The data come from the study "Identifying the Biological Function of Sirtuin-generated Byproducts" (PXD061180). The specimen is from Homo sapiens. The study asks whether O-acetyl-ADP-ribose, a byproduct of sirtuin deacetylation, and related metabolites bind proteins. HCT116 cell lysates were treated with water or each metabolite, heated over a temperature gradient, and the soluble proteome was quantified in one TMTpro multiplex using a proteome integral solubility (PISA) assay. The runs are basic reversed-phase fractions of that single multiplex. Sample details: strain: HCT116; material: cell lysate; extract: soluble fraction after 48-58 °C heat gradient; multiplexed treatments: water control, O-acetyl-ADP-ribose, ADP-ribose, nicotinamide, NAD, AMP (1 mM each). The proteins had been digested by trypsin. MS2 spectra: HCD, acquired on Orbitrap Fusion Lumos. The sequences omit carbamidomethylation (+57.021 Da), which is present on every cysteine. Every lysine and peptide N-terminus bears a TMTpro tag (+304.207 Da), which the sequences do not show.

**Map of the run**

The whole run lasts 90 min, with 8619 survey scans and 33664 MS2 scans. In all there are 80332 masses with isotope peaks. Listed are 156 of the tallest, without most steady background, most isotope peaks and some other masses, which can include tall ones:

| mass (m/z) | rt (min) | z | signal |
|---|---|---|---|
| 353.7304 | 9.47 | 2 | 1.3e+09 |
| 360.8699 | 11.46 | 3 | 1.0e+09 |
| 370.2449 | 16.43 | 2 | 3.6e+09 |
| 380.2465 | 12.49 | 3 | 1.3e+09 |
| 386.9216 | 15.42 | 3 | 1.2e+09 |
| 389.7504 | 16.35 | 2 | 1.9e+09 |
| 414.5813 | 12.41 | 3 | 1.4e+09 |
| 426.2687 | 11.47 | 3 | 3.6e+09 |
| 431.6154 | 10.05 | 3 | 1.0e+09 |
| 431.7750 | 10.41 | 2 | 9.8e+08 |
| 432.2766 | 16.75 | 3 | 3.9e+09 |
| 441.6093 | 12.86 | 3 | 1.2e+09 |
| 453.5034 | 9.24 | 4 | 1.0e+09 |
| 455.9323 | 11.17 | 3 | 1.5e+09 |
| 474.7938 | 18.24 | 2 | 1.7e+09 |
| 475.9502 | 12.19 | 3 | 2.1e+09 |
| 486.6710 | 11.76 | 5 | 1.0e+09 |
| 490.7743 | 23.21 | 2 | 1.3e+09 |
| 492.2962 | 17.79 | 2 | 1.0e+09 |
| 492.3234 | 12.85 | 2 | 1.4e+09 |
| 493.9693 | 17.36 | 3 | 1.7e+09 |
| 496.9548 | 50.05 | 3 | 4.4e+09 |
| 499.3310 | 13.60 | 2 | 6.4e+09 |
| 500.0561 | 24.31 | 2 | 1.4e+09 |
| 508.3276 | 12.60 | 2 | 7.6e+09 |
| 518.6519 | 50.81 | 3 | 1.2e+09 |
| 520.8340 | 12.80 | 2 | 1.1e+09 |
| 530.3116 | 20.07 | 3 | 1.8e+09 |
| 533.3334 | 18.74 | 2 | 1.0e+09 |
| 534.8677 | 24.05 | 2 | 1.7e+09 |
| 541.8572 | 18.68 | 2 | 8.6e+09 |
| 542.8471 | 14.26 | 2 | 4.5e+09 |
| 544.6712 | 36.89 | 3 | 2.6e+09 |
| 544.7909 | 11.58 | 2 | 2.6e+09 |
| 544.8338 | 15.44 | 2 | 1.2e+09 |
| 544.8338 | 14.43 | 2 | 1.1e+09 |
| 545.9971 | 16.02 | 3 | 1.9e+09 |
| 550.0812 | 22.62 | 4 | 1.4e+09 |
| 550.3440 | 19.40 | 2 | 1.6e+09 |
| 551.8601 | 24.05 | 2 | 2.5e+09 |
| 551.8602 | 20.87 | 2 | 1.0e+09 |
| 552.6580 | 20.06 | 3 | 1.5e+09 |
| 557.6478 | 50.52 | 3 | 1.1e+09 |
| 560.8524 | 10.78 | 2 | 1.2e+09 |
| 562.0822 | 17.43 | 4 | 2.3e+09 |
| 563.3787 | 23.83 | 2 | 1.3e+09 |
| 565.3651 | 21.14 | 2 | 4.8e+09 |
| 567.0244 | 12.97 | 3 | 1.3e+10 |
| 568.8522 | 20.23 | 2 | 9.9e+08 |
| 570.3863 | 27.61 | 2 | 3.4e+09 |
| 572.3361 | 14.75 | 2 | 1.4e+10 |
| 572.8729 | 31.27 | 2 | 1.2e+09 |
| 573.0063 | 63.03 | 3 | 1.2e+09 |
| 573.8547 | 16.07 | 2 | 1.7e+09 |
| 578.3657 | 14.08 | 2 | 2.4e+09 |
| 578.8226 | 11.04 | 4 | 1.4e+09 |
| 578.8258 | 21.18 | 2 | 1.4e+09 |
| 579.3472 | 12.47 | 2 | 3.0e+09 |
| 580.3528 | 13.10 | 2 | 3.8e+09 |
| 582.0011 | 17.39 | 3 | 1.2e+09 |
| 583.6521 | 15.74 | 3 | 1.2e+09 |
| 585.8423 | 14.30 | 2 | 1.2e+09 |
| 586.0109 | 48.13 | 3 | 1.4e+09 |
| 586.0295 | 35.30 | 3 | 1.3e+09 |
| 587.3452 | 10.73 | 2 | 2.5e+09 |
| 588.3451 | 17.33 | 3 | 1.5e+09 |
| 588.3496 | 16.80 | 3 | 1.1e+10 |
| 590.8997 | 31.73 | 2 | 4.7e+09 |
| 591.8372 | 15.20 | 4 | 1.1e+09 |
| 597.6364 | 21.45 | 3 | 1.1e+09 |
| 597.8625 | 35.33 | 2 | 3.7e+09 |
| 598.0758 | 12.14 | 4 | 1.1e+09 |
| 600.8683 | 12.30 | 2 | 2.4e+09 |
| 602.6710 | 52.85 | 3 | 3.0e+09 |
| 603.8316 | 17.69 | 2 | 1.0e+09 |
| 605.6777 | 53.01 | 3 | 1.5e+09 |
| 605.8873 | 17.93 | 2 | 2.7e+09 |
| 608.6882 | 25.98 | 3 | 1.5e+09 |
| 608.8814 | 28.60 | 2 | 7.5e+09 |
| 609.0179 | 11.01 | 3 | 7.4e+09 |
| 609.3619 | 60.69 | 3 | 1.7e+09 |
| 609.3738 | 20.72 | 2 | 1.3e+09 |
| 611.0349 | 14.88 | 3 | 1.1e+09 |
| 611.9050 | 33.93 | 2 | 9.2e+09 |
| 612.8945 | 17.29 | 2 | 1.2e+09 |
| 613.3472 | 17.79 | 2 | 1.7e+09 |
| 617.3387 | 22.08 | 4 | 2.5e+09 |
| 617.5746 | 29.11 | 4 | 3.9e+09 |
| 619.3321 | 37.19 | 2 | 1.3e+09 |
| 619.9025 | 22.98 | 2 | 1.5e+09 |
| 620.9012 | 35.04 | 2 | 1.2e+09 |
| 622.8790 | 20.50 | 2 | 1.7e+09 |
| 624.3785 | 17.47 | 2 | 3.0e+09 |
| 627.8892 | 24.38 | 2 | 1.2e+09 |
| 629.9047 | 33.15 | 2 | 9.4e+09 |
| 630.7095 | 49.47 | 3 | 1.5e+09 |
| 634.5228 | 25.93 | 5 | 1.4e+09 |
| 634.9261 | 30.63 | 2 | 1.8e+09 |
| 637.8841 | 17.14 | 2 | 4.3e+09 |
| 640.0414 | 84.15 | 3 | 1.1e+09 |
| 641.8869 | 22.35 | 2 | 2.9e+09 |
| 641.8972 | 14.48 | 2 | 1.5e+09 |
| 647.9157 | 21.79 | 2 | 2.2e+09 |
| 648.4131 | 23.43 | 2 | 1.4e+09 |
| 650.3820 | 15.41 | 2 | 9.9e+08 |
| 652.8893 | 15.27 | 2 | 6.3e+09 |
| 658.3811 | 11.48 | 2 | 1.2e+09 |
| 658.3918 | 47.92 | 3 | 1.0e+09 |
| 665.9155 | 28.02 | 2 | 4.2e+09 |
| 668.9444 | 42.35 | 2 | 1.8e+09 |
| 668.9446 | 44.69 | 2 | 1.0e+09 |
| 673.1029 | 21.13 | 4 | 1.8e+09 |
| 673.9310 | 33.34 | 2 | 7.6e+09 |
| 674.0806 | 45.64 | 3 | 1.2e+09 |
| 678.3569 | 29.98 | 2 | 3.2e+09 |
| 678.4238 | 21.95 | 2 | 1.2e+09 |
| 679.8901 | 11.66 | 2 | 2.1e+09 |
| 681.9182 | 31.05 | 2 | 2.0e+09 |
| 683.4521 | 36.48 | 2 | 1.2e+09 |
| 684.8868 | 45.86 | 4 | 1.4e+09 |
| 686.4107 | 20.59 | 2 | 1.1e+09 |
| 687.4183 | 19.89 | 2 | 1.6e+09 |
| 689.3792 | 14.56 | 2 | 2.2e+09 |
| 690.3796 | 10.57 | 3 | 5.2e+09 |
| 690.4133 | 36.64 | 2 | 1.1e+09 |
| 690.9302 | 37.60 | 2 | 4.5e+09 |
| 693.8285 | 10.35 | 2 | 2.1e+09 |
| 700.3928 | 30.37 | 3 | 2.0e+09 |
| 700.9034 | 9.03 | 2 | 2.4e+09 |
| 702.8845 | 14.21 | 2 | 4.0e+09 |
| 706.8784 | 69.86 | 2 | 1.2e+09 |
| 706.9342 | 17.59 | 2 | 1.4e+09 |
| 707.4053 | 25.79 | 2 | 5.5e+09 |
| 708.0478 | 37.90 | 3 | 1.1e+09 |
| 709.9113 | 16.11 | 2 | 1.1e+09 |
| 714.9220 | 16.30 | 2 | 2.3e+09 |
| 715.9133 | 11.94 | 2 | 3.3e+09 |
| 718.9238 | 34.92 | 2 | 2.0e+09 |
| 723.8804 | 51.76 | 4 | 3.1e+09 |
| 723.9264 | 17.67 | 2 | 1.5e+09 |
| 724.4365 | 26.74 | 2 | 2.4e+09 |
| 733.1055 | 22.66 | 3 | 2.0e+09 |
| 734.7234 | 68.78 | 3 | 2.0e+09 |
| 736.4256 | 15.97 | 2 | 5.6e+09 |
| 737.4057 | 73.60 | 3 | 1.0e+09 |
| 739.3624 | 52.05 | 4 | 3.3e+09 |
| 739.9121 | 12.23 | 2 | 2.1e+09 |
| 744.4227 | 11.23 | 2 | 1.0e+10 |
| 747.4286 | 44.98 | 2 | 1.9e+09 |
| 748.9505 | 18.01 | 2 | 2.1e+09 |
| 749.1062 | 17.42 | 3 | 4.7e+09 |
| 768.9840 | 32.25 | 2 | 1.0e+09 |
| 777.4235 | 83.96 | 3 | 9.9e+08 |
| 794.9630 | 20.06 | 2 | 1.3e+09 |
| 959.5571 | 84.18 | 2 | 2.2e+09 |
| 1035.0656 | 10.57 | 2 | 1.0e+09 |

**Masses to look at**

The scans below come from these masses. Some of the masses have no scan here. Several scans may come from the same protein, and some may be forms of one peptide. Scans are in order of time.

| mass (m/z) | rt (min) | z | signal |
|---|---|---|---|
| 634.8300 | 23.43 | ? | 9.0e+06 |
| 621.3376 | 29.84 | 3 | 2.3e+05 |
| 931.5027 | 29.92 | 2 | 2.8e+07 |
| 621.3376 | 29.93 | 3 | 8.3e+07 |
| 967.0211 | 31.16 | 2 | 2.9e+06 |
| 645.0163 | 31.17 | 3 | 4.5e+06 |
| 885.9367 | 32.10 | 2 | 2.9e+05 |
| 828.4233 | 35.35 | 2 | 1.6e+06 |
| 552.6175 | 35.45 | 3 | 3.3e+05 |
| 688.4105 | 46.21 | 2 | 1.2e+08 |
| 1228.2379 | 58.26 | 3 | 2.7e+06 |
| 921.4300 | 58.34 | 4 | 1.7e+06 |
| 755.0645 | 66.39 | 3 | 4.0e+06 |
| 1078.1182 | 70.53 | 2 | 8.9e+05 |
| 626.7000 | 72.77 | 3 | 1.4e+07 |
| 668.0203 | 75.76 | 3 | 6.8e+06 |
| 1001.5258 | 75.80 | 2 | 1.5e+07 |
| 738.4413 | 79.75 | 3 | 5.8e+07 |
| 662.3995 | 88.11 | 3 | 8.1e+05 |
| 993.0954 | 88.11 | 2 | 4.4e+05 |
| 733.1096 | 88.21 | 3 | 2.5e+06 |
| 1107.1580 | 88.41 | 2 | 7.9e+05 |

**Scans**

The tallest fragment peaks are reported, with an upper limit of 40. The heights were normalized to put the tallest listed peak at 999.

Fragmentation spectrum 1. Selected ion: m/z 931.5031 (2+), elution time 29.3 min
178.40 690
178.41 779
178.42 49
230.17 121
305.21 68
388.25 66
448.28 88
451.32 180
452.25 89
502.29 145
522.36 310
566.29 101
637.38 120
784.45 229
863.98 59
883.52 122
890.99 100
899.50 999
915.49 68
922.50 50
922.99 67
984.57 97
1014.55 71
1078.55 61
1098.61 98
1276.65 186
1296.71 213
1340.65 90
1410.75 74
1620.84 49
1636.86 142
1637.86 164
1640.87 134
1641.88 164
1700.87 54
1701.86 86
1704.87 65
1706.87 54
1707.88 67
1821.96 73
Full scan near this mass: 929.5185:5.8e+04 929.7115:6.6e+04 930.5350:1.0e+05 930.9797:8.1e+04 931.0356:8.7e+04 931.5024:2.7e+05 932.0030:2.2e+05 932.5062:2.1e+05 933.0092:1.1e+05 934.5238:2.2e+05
Likeliest peptide: M(+15.99)NPTNTVFDAK
Estimated confidence: secure
What each peak is: 899.50 precursor-64^2+, 522.36 y(2), 784.45 y(4), 1296.71 y(9), 1276.65 b(9)-64, 451.32 y(1), 502.29 b(2)-64, 883.52 y(5), 637.38 y(3), 566.29 b(2), 1098.61 y(7), 984.57 y(6), 1340.65 b(9), 452.25 b(1), 1410.75 y(10), 1014.55 b(7)-64, 305.21 tag ion, 915.49 b(6)-64, 922.99 precursor-17^2+, 1078.55 b(7), 922.50 precursor-18^2+

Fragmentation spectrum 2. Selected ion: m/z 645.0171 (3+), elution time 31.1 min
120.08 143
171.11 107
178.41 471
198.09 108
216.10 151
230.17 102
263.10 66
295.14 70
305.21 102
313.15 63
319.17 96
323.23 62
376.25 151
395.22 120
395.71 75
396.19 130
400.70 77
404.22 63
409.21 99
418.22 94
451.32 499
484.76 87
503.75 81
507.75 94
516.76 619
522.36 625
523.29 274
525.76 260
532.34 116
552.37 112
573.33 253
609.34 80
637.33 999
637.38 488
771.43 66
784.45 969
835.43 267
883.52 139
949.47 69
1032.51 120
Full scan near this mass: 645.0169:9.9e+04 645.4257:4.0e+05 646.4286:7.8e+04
Relative to scan 1, this peptide measures about 71.04 Da heavier. Recurring here: scan 1's y(1), y(2), y(3), y(4) and y(5). Moved by the same mass: scan 1's b(1) to 523.29 (b(2) here), b(2) to 637.33 (b(3) here).
Likeliest peptide: AM(+15.99)NPTNTVFDAK
Estimated confidence: secure
What each peak is: 637.33 b(3), 784.45 y(4), 522.36 y(2), 451.32 y(1), 637.38 y(3), 523.29 b(2), 835.43 b(5), 573.33 b(3)-64, 216.10 int TN, 376.25 b(1), 120.08 imm(F), 883.52 y(5), 1032.51 b(7)-18, 198.09 int TN-18, 305.21 tag ion, 609.34 a(3), 295.14 int NPT-18, 949.47 b(6), 771.43 b(5)-64, 263.10 int FD, 313.15 int NPT

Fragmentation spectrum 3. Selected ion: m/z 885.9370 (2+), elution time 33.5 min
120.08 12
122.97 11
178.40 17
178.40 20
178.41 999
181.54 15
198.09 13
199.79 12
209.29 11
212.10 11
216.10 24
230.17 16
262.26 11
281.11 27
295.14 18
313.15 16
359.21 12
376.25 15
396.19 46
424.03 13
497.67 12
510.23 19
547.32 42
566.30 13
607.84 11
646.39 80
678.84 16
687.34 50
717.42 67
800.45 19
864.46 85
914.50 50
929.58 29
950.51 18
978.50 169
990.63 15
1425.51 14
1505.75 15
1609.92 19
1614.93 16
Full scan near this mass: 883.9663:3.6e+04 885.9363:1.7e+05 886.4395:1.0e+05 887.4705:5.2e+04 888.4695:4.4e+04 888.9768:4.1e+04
Likeliest peptide: NQVAM(+15.99)NPTNTVFD
Estimated confidence: secure
What each peak is: 978.50 b(6), 864.46 b(5), 646.39 b(3), 717.42 b(4), 914.50 b(6)-64, 547.32 b(2), 281.11 y(2), 800.45 b(5)-64, 295.14 int NPT-18, 950.51 a(6), 313.15 int NPT, 120.08 imm(F)

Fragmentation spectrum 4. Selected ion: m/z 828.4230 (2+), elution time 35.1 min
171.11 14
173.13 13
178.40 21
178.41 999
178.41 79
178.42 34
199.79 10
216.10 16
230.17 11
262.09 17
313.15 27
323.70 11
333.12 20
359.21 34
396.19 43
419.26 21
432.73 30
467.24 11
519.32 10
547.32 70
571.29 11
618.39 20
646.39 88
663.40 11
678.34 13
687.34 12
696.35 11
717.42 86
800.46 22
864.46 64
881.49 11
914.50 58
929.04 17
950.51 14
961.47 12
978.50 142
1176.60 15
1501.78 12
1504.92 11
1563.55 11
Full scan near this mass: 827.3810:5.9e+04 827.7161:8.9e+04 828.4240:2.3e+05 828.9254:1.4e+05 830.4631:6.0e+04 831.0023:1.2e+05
Relative to scan 3, this peptide measures about 115.03 Da lighter. Recurring here: scan 3's b(2), b(3), b(4), b(5) and b(6).
Likeliest peptide: NQVAM(+15.99)NPTNTVF
Estimated confidence: secure
What each peak is: 978.50 b(6), 646.39 b(3), 717.42 b(4), 547.32 b(2), 864.46 b(5), 914.50 b(6)-64, 313.15 int NPT, 800.46 b(5)-64, 419.26 b(1), 333.12 int AM(+15.99)N, 618.39 a(3), 1176.60 b(8), 950.51 a(6), 678.34 y(6), 961.47 b(6)-17, 519.32 a(2)

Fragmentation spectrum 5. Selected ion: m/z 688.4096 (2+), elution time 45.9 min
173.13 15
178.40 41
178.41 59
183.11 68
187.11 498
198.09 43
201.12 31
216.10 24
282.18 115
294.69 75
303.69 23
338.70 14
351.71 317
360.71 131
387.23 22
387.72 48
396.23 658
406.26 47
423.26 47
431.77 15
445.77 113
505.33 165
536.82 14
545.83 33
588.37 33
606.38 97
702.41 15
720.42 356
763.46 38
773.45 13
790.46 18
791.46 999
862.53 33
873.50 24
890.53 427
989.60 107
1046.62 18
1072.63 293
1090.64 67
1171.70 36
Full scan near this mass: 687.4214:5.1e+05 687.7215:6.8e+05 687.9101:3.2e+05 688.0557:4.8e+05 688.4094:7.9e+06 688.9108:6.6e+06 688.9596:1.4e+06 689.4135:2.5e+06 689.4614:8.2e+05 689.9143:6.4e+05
Likeliest peptide: TVTNAVVTVPA
Estimated confidence: secure
What each peak is: 791.46 b(5), 187.11 y(2), 890.53 b(6), 720.42 b(4), 1072.63 b(8)-18, 505.33 b(2), 989.60 b(7), 606.38 b(3), 183.11 int VT-18, 1090.64 b(8), 406.26 b(1), 198.09 int TN-18, 763.46 a(5), 1171.70 b(9)-18, 588.37 b(3)-18, 862.53 a(6), 201.12 int VT, 873.50 b(6)-17, 216.10 int TN, 387.23 y(4), 702.41 b(4)-18, 173.13 int VT-28, 773.45 b(5)-18

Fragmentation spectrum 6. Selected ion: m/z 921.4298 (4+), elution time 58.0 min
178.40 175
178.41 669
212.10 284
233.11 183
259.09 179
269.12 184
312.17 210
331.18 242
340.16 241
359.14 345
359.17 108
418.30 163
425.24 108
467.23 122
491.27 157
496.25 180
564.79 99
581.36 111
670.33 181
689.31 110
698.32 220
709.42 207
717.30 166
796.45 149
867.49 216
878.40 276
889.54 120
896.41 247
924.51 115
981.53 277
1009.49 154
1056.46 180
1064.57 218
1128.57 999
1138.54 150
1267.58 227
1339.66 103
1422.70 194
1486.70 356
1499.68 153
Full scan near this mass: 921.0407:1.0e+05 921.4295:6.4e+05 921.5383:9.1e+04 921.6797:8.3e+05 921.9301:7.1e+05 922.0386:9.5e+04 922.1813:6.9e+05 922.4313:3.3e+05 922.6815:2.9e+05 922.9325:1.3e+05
Likeliest peptide: LYQSAGGM(+15.99)PGGM(+15.99)PGGFPGGGAPPSGGASSGPTIEEVD
Estimated confidence: probable
What each peak is: 1128.57 b(8), 1486.70 b(12), 359.14 int GGM(+15.99)P, 212.10 int PGG, 981.53 b(7), 340.16 int PGGGA, 1064.57 b(8)-64, 867.49 b(5), 709.42 b(3), 1422.70 b(12)-64, 269.12 int PGGG, 233.11 y(2), 418.30 b(1), 1499.68 y(16), 796.45 b(4), 467.23 int PPSGGA, 924.51 b(6), 581.36 b(2), 359.17 int PGGF, 1339.66 b(11)

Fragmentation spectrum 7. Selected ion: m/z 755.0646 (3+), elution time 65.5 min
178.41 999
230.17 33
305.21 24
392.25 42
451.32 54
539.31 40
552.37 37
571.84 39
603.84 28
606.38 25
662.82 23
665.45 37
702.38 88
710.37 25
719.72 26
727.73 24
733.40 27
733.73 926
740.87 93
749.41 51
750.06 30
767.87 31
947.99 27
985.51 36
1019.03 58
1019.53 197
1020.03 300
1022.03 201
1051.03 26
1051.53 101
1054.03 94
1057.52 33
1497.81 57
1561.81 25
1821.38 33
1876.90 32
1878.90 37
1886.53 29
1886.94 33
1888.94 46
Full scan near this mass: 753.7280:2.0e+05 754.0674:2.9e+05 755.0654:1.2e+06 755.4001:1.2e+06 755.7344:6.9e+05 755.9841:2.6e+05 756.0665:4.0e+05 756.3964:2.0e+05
Likeliest peptide: unassigned

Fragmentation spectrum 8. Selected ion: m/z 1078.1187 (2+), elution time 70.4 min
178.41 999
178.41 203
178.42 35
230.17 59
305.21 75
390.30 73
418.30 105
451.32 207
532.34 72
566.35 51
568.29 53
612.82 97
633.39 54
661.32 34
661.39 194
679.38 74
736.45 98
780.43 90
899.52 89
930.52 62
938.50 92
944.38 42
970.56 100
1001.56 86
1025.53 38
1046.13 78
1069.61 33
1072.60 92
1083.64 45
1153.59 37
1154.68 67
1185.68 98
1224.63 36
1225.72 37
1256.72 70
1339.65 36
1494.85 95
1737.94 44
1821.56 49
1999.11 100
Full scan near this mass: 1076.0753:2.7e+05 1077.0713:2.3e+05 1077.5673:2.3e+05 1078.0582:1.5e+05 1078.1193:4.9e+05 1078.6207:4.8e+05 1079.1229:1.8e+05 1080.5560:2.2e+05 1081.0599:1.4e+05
Likeliest peptide: INEPTAAALAYGLDK
Estimated confidence: uncertain
Also possible: INEPTAAAIAYGLDK, uncertain
These differ only by I and L, which have the same mass.
What each peak is (best match): 451.32 y(1), 661.39 b(3), 418.30 b(1), 970.56 y(6), 736.45 y(4), 1185.68 b(9), 1494.85 y(12), 1072.60 b(8), 899.52 y(5), 1001.56 b(7), 305.21 tag ion, 390.30 a(1), 532.34 b(2), 1256.72 b(10), 1154.68 y(8), 930.52 b(6), 633.39 a(3), 566.35 y(2), 1083.64 y(7), 1737.94 y(14), 1225.72 y(9), 1069.61 precursor-17^2+

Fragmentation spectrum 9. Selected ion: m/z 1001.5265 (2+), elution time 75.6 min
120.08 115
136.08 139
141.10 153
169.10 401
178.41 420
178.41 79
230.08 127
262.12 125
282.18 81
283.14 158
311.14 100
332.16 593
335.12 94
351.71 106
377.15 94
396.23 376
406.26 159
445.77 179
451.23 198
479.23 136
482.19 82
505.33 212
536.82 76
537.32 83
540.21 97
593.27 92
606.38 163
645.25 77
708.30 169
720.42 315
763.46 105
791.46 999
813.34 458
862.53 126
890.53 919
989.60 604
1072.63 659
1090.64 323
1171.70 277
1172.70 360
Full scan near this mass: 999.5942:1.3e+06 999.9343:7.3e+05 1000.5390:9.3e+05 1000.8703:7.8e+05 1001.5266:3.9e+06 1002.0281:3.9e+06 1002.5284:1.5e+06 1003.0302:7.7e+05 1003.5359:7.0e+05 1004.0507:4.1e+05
Against scan 5, this peptide measures about 626.23 Da heavier. Recurring here: that scan's b(1), b(2), b(3), b(4), b(5), b(6), b(7) and b(8). Shifted by that mass: scan 5's y(2) to 813.34 (y(7) here).
Likeliest peptide: TVTNAVVTVPAYFNDS
Estimated confidence: secure
What each peak is: 791.46 b(5), 890.53 b(6), 1072.63 b(8)-18, 989.60 b(7), 332.16 int PAY, 813.34 y(7), 169.10 int PA, 1172.70 b(9)-18 isotope, 1090.64 b(8), 720.42 b(4), 1171.70 b(9)-18, 505.33 b(2), 708.30 int PAYFND, 606.38 b(3), 406.26 b(1), 283.14 int YF-28, 141.10 int PA-28, 136.08 imm(Y), 479.23 int PAYF, 230.08 int ND, 862.53 a(6), 262.12 int FN, 120.08 imm(F), 763.46 a(5), 311.14 int YF, 540.21 int YFND, 335.12 y(3), 377.15 int FND, 593.27 int PAYFN, 482.19 y(4), 645.25 y(5)

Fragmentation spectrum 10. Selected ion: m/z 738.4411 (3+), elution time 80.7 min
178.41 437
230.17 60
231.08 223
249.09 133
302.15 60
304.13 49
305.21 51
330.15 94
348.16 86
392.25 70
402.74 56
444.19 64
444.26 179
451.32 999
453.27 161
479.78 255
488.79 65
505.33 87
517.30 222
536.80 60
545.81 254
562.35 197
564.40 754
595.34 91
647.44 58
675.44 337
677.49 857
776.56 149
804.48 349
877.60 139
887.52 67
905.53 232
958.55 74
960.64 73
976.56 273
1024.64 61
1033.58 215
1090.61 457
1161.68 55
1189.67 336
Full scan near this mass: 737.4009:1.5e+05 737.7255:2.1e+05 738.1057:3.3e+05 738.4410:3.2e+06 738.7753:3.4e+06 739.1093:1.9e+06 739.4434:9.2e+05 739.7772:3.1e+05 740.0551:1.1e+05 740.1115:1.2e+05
Likeliest peptide: SLGIETAGGVM(+15.99)TVLIK
Estimated confidence: secure
What each peak is: 451.32 y(1), 677.49 y(3), 564.40 y(2), 1090.61 b(9), 804.48 b(5), 675.44 b(4), 1189.67 b(10), 976.56 b(7), 905.53 b(6), 231.08 int M(+15.99)T-18, 1033.58 b(8), 562.35 b(3), 776.56 y(4), 877.60 y(5), 249.09 int M(+15.99)T, 330.15 int VM(+15.99)T-18, 505.33 b(2), 348.16 int VM(+15.99)T, 958.55 b(7)-18, 960.64 y(6)-64, 392.25 b(1), 887.52 b(6)-18, 1024.64 y(6), 647.44 a(4), 1161.68 a(10), 305.21 tag ion, 304.13 int GVM(+15.99)

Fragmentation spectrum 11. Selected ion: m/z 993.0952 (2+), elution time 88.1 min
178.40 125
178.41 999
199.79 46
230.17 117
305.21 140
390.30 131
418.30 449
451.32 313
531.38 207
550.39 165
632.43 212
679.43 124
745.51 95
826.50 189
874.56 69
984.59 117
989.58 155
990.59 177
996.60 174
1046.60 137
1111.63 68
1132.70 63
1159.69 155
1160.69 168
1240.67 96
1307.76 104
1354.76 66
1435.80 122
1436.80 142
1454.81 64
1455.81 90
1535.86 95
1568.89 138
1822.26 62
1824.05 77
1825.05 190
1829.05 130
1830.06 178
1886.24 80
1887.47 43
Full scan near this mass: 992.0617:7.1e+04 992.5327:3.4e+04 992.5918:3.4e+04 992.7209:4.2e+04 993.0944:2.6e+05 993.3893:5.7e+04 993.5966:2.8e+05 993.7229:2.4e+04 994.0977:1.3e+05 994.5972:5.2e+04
Likeliest peptide: ILTIEDGIFEVK
Estimated confidence: secure
What each peak is: 418.30 b(1), 451.32 y(1), 632.43 b(3), 531.38 b(2), 826.50 y(4), 990.59 b(6) isotope, 996.60 y(6), 1160.69 b(8) isotope, 550.39 y(2), 989.58 b(6), 1159.69 b(8), 1436.80 y(10)-18, 305.21 tag ion, 1046.60 b(7), 390.30 a(1), 679.43 y(3), 1435.80 b(10), 1240.67 y(8), 745.51 b(4), 1455.81 y(10) isotope, 874.56 b(5), 1111.63 y(7), 1454.81 y(10)

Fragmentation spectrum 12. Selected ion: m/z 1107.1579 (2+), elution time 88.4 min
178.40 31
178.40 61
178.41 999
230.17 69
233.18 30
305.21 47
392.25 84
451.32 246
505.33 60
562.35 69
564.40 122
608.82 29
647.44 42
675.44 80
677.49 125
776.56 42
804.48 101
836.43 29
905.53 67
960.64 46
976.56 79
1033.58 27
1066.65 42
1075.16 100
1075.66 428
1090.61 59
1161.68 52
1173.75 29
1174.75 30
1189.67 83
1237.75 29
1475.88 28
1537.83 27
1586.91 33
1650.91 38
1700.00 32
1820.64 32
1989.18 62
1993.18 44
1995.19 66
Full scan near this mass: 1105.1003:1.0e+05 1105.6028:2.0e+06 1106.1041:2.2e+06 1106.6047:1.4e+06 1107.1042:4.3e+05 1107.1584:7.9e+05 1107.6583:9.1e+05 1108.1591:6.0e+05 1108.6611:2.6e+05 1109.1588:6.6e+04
The same neutral mass as scan 10, in a different charge state, but 8 min later. Recurring here: scan 10's b(7), b(8), b(9), b(10), y(1), y(2), y(3) and y(4).
Likeliest peptide: SLGIETAGGVM(+15.99)TVLIK
Estimated confidence: secure
What each peak is: 451.32 y(1), 677.49 y(3), 564.40 y(2), 804.48 b(5), 1075.16 precursor-64^2+, 392.25 b(1), 1189.67 b(10), 675.44 b(4), 976.56 b(7), 562.35 b(3), 905.53 b(6), 505.33 b(2), 1090.61 b(9), 1161.68 a(10), 305.21 tag ion, 960.64 y(6)-64, 776.56 y(4), 647.44 a(4), 1174.75 y(9)-64 isotope, 1173.75 y(9)-64, 1237.75 y(9), 1033.58 b(8)

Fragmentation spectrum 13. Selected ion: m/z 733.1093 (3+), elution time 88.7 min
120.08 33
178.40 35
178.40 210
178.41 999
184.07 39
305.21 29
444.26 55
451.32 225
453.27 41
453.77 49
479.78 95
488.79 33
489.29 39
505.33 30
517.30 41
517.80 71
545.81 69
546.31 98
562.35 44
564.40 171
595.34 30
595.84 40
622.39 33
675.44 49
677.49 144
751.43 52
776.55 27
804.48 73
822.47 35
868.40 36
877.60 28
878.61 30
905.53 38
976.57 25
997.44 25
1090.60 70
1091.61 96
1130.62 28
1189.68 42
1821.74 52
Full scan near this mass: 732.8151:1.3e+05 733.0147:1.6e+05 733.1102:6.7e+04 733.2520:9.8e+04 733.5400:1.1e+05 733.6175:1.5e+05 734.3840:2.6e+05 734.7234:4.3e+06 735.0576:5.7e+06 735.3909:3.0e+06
Relative to scan 12, this peptide measures about 16.00 Da lighter. Recurring here: scan 12's b(6), b(7), b(9), b(10), y(1), y(2), y(3) and y(4).
Likeliest peptide: SLGIETAGGVMTVLIK
Estimated confidence: secure
What each peak is: 451.32 y(1), 564.40 y(2), 677.49 y(3), 1091.61 b(9) isotope, 804.48 b(5), 1090.60 b(9), 675.44 b(4), 562.35 b(3), 1189.68 b(10), 905.53 b(6), 878.61 y(5) isotope, 505.33 b(2), 305.21 tag ion, 877.60 y(5), 776.55 y(4), 976.57 b(7)

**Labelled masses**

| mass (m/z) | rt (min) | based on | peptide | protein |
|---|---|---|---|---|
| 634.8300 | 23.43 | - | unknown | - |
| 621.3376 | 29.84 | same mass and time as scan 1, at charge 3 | M(+15.99)NPTNTVFDAK | HSPA8 |
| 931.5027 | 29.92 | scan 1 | M(+15.99)NPTNTVFDAK | HSPA8 |
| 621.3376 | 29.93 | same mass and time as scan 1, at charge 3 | M(+15.99)NPTNTVFDAK | HSPA8 |
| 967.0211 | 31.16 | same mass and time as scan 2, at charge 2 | AM(+15.99)NPTNTVFDAK | HSPA8 |
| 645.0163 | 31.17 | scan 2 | AM(+15.99)NPTNTVFDAK | HSPA8 |
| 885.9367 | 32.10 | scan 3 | NQVAM(+15.99)NPTNTVFD | HSPA8 |
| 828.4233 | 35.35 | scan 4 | NQVAM(+15.99)NPTNTVF | HSPA8 |
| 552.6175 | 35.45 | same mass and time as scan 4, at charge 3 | NQVAM(+15.99)NPTNTVF | HSPA8 |
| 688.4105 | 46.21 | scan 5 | TVTNAVVTVPA | HSPA8 |
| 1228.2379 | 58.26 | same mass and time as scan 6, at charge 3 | LYQSAGGM(+15.99)PGGM(+15.99)PGGFPGGGAPPSGGASSGPTIEEVD | HSPA8 |
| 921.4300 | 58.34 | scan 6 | LYQSAGGM(+15.99)PGGM(+15.99)PGGFPGGGAPPSGGASSGPTIEEVD | HSPA8 |
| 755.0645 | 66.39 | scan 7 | unknown | - |
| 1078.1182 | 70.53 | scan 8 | INEPTAAALAYGLDK (I or L uncertain) | HSPA8 (or a close relative) |
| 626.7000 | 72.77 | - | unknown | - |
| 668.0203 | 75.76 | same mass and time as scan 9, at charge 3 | TVTNAVVTVPAYFNDS | HSPA8 |
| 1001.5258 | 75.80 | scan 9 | TVTNAVVTVPAYFNDS | HSPA8 |
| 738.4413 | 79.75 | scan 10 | SLGIETAGGVM(+15.99)TVLIK | HSPA8 |
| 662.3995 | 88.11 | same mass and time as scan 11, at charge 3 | ILTIEDGIFEVK | HSPA8 (or a close relative) |
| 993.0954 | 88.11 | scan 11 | ILTIEDGIFEVK | HSPA8 (or a close relative) |
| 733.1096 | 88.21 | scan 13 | SLGIETAGGVMTVLIK | HSPA8 |
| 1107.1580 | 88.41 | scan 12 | SLGIETAGGVM(+15.99)TVLIK | HSPA8 |

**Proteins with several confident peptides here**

- Scans 1, 2, 3, 4, 5, 6, 8, 9, 10, 11, 12 and 13: 10 peptides of Heat shock cognate 71 kDa protein (HSPA8, P11142). These scans cover residues 57-71, 138-153, 173-187, 209-220, 400-415 and 610-646 of its 646 residues. 2 of the peptides could also come from a close relative.